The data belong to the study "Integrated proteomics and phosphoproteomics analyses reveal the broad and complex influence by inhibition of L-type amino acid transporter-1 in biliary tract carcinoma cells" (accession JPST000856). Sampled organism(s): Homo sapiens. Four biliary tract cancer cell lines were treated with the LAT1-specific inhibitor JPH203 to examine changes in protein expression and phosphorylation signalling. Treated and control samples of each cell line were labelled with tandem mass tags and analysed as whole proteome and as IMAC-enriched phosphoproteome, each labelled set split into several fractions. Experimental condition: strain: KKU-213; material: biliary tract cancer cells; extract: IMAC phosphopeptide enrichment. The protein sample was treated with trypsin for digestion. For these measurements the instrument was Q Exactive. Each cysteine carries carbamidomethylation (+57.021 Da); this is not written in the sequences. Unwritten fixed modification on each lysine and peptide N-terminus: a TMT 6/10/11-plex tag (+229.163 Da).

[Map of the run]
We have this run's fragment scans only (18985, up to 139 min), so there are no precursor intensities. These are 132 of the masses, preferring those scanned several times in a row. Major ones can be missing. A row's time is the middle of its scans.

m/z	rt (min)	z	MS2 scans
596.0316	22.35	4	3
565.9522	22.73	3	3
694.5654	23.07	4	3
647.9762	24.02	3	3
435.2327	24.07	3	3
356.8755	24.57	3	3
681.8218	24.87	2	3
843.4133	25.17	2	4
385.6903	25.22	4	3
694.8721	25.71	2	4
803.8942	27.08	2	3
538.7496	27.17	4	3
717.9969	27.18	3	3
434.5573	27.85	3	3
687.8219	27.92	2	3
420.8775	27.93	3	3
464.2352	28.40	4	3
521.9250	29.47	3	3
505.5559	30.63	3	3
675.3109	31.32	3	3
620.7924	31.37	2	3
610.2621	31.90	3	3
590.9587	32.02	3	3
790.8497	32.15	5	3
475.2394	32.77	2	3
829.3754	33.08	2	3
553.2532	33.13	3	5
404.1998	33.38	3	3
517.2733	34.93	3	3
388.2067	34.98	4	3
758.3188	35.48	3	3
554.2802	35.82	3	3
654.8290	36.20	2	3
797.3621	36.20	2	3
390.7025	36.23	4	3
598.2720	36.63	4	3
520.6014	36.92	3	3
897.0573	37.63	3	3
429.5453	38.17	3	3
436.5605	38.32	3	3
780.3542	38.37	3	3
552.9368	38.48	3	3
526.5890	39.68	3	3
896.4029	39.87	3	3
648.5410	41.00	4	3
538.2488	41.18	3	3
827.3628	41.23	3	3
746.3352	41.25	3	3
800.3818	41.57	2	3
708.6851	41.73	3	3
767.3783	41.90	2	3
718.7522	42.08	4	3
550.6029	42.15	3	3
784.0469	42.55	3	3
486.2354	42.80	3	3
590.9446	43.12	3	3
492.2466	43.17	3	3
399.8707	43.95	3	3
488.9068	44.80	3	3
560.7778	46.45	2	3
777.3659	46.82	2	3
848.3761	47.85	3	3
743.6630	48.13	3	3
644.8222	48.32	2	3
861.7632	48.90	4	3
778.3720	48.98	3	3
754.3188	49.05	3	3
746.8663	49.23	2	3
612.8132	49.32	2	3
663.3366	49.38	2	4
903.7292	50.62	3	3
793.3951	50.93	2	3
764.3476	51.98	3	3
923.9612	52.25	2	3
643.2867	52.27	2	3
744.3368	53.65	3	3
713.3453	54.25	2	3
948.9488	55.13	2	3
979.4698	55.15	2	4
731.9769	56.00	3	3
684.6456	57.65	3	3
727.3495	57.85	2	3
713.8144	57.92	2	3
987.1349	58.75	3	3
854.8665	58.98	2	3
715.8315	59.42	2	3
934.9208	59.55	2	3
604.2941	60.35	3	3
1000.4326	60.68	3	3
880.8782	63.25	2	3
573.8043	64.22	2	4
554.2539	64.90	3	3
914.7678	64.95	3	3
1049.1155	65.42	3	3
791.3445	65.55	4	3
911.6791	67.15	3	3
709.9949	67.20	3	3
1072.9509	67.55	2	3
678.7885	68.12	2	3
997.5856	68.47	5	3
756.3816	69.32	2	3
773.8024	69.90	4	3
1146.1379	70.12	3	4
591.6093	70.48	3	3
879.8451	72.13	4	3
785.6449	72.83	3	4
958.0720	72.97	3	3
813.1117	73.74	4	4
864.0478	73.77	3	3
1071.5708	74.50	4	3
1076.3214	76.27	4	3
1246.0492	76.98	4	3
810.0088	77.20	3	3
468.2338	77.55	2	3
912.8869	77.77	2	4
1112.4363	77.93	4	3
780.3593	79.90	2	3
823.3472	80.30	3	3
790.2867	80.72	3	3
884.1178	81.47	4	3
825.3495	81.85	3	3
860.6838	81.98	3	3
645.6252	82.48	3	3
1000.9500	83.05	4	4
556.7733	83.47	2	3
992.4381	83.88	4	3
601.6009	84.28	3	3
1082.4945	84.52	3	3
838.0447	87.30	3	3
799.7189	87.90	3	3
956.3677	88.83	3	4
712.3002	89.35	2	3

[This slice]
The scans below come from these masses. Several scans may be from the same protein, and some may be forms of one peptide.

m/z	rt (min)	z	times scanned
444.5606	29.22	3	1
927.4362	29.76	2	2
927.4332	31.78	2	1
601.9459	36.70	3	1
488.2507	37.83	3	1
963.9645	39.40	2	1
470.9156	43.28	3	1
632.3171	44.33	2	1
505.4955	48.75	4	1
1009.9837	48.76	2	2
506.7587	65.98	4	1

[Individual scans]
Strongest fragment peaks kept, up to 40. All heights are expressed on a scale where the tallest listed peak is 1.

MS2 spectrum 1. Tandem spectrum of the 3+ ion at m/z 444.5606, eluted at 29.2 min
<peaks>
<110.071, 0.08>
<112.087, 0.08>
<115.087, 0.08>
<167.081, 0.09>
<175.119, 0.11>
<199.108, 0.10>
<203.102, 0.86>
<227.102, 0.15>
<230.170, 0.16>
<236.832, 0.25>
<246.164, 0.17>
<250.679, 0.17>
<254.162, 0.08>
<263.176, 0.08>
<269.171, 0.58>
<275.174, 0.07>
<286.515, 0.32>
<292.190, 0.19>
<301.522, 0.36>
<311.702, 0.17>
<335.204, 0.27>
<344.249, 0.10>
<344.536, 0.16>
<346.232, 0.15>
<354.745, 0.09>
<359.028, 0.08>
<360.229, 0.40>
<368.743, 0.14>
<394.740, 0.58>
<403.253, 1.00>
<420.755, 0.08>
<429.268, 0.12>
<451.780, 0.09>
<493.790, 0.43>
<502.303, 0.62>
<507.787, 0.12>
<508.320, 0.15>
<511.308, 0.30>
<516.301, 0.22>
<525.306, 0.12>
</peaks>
Marked peaks: -
Sequence: no reliable match

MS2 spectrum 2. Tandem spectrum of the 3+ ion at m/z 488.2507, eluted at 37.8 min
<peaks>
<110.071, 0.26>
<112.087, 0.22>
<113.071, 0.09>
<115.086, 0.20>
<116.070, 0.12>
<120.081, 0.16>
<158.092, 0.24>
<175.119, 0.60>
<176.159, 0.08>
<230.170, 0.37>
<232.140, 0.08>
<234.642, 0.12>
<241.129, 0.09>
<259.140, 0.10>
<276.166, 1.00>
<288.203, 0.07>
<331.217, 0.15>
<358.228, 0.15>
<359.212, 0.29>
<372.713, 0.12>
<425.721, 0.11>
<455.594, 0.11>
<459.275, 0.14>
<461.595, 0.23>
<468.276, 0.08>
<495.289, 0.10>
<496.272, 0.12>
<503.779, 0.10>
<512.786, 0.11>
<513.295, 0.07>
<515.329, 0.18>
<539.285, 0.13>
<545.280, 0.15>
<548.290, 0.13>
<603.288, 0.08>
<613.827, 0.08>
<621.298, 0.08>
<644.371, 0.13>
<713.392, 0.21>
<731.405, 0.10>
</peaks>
Marked peaks: Imm-H = 110.071, Imm-R-NH3 = 112.087, y1-NH3 = 158.092, y1 = 175.119, intact tag = 230.170, y2 = 288.203, a1 = 331.217, b1 = 359.212, b5-H3PO4++ = 425.721, prec-H3PO4+++ = 455.594, a2 = 468.276, b2 = 496.272, y8-H3PO4++ = 503.779, y4 = 515.329, b7-H3PO4++ = 539.285, y5 = 644.371, y6-H3PO4 = 713.392
Sequence: EHRS[Phospho]ELNLR - 99%
Source protein: Glucose-6-phosphate isomerase (GPI, P06744)

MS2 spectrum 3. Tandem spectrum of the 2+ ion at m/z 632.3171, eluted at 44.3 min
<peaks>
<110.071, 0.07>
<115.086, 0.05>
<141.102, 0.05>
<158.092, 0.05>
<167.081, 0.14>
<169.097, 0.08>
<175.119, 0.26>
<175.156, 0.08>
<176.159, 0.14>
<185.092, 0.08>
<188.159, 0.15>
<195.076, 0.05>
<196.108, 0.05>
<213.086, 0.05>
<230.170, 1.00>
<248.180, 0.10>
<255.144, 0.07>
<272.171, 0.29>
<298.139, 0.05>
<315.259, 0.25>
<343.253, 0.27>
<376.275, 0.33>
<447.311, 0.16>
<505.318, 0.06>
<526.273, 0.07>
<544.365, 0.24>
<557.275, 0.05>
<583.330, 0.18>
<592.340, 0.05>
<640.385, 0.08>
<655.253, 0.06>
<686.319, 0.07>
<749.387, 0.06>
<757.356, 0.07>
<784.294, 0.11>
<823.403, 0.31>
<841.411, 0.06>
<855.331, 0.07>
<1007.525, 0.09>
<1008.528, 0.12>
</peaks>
Marked peaks: y1-NH3 = 158.092, y1 = 175.119, intact tag = 230.170, y2-NH3 = 255.144, y2 = 272.171, internal-PAE = 298.139, a1 = 315.259, b1 = 343.253, y5-H3PO4 = 526.273, prec-H3PO4++ = 583.330, b4 = 640.385, y8-H3PO4 = 823.403
Sequence: LPAEQGS[Phospho]PR - 99%
Source protein: Spectrin beta chain, non-erythrocytic 1 (SPTBN1, Q01082)

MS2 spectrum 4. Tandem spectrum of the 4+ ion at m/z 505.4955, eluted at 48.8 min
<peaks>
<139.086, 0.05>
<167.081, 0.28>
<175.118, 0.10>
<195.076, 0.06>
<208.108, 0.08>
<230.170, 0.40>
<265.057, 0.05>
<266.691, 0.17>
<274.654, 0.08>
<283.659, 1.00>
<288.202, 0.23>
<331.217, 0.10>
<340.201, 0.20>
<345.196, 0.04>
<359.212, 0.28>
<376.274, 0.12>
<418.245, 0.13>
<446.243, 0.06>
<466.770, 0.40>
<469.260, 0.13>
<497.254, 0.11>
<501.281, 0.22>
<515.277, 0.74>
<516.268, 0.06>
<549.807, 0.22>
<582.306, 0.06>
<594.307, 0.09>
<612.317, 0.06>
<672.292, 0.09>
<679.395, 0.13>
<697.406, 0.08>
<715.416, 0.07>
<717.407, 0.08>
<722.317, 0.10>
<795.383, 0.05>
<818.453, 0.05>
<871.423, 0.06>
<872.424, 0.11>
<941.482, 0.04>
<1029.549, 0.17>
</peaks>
Marked peaks: intact tag = 230.170, y2++ = 266.691, a1 = 331.217, b1 = 359.212, y1 = 376.274, y5++ = 418.245, b2 = 446.243, y6++ = 466.770, y7-H3PO4++ = 501.281, y8-H3PO4++ = 549.807, b4-H3PO4 = 612.317, y4-NH3 = 717.407, y5-NH3 = 818.453
Sequence: ESS[Phospho]PIPS[Phospho]PTSDRK - 98%
Source protein: Spectrin beta chain, non-erythrocytic 1 (SPTBN1, Q01082)

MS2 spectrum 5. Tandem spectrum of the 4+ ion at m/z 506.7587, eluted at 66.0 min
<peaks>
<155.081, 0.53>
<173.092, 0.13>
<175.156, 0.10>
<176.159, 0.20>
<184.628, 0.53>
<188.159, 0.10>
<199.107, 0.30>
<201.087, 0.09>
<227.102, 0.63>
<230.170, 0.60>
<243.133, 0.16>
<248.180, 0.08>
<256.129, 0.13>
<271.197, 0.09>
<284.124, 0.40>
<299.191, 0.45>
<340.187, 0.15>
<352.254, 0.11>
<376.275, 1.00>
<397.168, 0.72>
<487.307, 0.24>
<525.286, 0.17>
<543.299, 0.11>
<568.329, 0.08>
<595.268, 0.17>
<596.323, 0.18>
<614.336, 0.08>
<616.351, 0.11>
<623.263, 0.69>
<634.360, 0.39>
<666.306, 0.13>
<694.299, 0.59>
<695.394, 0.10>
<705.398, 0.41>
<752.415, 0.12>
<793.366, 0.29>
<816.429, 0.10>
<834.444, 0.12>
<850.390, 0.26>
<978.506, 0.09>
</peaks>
Marked peaks: internal-GP = 155.081, internal-EA-CO = 173.092, internal-PE-CO = 199.107, internal-EA = 201.087, internal-PE = 227.102, intact tag = 230.170, internal-EL = 243.133, internal-GPE = 284.124, internal-PEL = 340.187, y1 = 376.275, b1 = 397.168, y2-H2O = 487.307, b3-H3PO4 = 525.286, a3 = 595.268, b4-H3PO4 = 596.323, y3-H2O = 616.351, b3 = 623.263, y3 = 634.360, a4 = 666.306, b4 = 694.299, b5-H3PO4 = 695.394, y4 = 705.398, b6-H3PO4 = 752.415, b5 = 793.366, y5-H2O = 816.429, y5 = 834.444, b6 = 850.390, b8-H3PO4 = 978.506
Sequence: S[Phospho]PEAVGPELEAEEK with an M+1 precursor - 99%
Source protein: PWWP domain-containing protein 2A (PWWP2A, Q96N64)

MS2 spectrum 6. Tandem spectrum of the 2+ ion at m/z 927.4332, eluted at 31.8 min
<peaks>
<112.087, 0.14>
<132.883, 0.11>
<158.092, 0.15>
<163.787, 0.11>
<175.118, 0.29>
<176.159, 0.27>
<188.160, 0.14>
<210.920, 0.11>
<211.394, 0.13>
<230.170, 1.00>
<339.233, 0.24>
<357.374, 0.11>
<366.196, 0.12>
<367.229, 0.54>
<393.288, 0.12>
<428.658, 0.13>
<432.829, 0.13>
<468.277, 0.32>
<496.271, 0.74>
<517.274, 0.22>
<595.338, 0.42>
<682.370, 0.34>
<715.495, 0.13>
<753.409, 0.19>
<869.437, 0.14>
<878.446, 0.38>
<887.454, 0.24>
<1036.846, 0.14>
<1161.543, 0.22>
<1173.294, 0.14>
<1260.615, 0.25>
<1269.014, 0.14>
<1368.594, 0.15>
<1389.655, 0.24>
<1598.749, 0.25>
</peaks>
Marked peaks: Imm-R-NH3 = 112.087, y1-NH3 = 158.092, y1 = 175.118, intact tag = 230.170, a1 = 339.233, b1 = 367.229, a2 = 468.277, b2 = 496.271, y5 = 517.274, b3 = 595.338, b4 = 682.370, b5 = 753.409, prec-H3PO4++ = 878.446, y12-H3PO4 = 1161.543, y13-H3PO4 = 1260.615, y14-H3PO4 = 1389.655
Sequence: HEVSASTQST[Phospho]PASSR - 50%; HEVSAS[Phospho]TQSTPASSR - 20%; HEVSAST[Phospho]QSTPASSR - 15%; HEVSASTQS[Phospho]TPASSR - 15%
Source protein: Spectrin beta chain, non-erythrocytic 1 (SPTBN1, Q01082)

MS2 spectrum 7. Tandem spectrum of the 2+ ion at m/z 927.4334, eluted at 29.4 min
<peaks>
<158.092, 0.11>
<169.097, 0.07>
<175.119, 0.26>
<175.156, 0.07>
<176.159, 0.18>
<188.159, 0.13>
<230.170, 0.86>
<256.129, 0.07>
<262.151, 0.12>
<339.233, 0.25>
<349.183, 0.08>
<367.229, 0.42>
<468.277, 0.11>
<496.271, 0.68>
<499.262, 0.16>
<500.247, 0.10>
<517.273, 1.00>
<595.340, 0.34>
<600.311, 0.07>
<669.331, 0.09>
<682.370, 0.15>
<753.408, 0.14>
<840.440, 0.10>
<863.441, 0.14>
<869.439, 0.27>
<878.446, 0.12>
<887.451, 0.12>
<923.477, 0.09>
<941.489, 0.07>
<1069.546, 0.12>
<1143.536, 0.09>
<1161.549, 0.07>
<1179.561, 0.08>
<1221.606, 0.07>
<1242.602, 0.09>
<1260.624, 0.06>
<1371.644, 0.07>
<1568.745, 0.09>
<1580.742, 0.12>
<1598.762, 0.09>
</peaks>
Marked peaks: y1-NH3 = 158.092, internal-PA = 169.097, y1 = 175.119, intact tag = 230.170, internal-PAS = 256.129, y2 = 262.151, a1 = 339.233, y3 = 349.183, b1 = 367.229, a2 = 468.277, b2 = 496.271, y5-H2O = 499.262, y5-NH3 = 500.247, y5 = 517.273, b3 = 595.340, y6-H3PO4 = 600.311, b4 = 682.370, b5 = 753.408, b6 = 840.440, prec-H3PO4++ = 878.446, b7-H2O = 923.477, b7 = 941.489, b8 = 1069.546, y12-H3PO4 = 1161.549, y13-H3PO4 = 1260.624
Sequence: HEVSASTQST[Phospho]PASSR - 98%
Source protein: Spectrin beta chain, non-erythrocytic 1 (SPTBN1, Q01082)

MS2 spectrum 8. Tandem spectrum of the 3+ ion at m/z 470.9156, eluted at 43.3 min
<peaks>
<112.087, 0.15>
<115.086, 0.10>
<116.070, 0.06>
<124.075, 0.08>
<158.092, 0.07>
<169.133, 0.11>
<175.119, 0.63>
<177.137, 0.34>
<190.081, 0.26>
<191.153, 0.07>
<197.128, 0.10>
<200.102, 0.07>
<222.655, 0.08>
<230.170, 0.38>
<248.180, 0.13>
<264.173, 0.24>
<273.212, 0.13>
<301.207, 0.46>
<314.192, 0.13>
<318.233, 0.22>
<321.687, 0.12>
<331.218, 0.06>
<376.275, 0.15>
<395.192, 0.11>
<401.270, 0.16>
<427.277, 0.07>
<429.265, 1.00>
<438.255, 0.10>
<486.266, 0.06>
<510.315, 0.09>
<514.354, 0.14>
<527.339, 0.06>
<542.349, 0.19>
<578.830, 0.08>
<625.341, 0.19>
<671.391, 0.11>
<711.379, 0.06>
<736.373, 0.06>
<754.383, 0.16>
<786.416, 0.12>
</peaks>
Marked peaks: Imm-R-NH3 = 112.087, y1-NH3 = 158.092, y1 = 175.119, y3++ = 222.655, intact tag = 230.170, y4-H3PO4++ = 264.173, a1 = 273.212, b1 = 301.207, y2-NH3 = 314.192, y5-H3PO4++ = 321.687, y2 = 331.218, a2 = 401.270, y3-NH3 = 427.277, b2 = 429.265, prec-H3PO4+++ = 438.255, a3 = 514.354, y4-H3PO4 = 527.339, b3 = 542.349, b4 = 671.391, b5 = 786.416
Sequence: AQIEDT[Phospho]LRR - 99%
Source protein: Coiled-coil domain-containing protein 124 (CCDC124, Q96CT7)

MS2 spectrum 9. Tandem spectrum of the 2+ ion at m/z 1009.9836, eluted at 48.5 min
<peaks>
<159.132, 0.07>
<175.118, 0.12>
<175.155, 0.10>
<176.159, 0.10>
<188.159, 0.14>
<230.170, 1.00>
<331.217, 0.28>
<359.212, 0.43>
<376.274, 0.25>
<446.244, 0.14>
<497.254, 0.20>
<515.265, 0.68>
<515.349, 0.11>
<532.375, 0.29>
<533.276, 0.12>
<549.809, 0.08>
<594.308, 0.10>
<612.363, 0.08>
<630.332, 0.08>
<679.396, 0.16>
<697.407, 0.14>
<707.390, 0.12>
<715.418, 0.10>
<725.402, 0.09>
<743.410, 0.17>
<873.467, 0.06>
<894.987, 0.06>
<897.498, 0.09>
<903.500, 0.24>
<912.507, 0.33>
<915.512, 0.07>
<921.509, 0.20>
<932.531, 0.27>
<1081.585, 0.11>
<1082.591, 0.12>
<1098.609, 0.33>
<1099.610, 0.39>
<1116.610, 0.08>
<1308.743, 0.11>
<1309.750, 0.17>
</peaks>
The same neutral mass as scan 4, in a different charge state and at about the same time. The peaks in common include that scan's b1, b2 and y1.
Marked peaks: intact tag = 230.170, a1 = 331.217, b1 = 359.212, y1 = 376.274, b2 = 446.244, b3-H3PO4 = 515.265, y2-NH3 = 515.349, y2 = 532.375, y8-H3PO4++ = 549.809, b5-H3PO4 = 725.402, y6-NH3 = 915.512, y6 = 932.531, y8-H3PO4 = 1098.609, y8-H3PO4 13C = 1099.610, y10-H3PO4 = 1308.743, y10-H3PO4 13C = 1309.750
Sequence: ESS[Phospho]PIPS[Phospho]PTSDRK - 98%
Source protein: Spectrin beta chain, non-erythrocytic 1 (SPTBN1, Q01082)

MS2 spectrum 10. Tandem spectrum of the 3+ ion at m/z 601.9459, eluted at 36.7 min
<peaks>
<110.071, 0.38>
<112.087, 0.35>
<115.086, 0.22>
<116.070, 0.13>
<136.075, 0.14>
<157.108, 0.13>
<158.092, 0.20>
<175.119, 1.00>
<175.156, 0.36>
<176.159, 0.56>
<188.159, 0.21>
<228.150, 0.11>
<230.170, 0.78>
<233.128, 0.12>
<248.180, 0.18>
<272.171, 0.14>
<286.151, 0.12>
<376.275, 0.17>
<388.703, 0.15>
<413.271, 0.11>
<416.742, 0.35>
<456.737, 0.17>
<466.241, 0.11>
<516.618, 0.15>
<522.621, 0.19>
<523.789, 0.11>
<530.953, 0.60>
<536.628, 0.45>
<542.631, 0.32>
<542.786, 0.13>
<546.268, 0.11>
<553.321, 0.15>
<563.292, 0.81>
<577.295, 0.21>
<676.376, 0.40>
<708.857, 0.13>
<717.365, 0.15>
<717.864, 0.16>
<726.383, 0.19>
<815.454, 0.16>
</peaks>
Marked peaks: Imm-H = 110.071, Imm-R-NH3 = 112.087, Imm-Y = 136.075, y1-H2O = 157.108, y1-NH3 = 158.092, y1 = 175.119, b2-H3PO4++ = 228.150, intact tag = 230.170, y2-NH3 = 286.151, y6++ = 416.742, y3 = 466.241, y8++ = 542.786, y4-NH3 = 546.268, y4 = 563.292, y9-H3PO4++ = 577.295, y5 = 676.376, y6-NH3 = 815.454
Sequence: S[Phospho]RS[Phospho]HDRLPYQR - 99%
Source protein: Dual specificity protein kinase CLK3 (CLK3, P49761)

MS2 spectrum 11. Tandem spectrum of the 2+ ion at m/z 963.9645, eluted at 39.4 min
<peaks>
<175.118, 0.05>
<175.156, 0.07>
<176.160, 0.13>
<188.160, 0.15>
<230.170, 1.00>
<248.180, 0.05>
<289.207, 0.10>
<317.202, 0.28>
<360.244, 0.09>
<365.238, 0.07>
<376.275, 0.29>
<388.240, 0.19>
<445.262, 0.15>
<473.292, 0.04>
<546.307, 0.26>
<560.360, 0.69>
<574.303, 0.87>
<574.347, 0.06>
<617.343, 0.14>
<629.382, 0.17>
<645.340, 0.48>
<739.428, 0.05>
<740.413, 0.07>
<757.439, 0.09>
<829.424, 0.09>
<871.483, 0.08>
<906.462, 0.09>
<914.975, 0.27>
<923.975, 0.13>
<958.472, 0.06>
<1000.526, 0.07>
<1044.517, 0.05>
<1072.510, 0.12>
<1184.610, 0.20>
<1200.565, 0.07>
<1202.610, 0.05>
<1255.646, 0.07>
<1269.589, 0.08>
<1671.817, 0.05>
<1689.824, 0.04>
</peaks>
Marked peaks: intact tag = 230.170, a1 = 289.207, b1 = 317.202, a2 = 360.244, y1 = 376.275, b2 = 388.240, b3 = 445.262, a4 = 546.307, y3 = 560.360, b4 = 574.303, a5 = 617.343, y4-H3PO4 = 629.382, b5 = 645.340, y5-H3PO4 = 757.439, b7 = 829.424, y6-H3PO4 = 871.483, prec-H3PO4++ = 914.975, b8 = 958.472, y7-H3PO4 = 1000.526, a9 = 1044.517, b9 = 1072.510, y9-H3PO4 = 1184.610, b10 = 1200.565, y10-H3PO4 = 1255.646, b11-H3PO4 = 1269.589
Sequence: SAGEAPSENQS[Phospho]PSK - 99%
Source protein: PWWP domain-containing protein 2A (PWWP2A, Q96N64)

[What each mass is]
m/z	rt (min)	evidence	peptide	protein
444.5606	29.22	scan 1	no label	-
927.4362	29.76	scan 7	HEVSASTQST[Phospho]PASSR	SPTBN1
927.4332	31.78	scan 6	HEVSASTQST[Phospho]PASSR (site uncertain)	SPTBN1
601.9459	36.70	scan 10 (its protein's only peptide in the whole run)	S[Phospho]RS[Phospho]HDRLPYQR	CLK3 (rests on one peptide)
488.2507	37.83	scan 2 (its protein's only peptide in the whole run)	EHRS[Phospho]ELNLR	GPI (rests on one peptide)
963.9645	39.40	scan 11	SAGEAPSENQS[Phospho]PSK	PWWP2A
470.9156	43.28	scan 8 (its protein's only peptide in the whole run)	AQIEDT[Phospho]LRR	CCDC124 (rests on one peptide)
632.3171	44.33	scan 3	LPAEQGS[Phospho]PR	SPTBN1
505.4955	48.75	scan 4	ESS[Phospho]PIPS[Phospho]PTSDRK	SPTBN1
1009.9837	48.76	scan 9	ESS[Phospho]PIPS[Phospho]PTSDRK	SPTBN1
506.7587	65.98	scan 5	S[Phospho]PEAVGPELEAEEK with an M+1 precursor	PWWP2A

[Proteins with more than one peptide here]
- Scans 3, 4, 6, 7 and 9: 3 peptides of Spectrin beta chain, non-erythrocytic 1 (SPTBN1, Q01082). These scans cover residues 2132-2140, 2163-2175 and 2311-2325 of its 2364 residues.
- Scans 5 and 11: 2 peptides of PWWP domain-containing protein 2A (PWWP2A, Q96N64). These scans cover residues 81-94 and 515-528 of its 755 residues.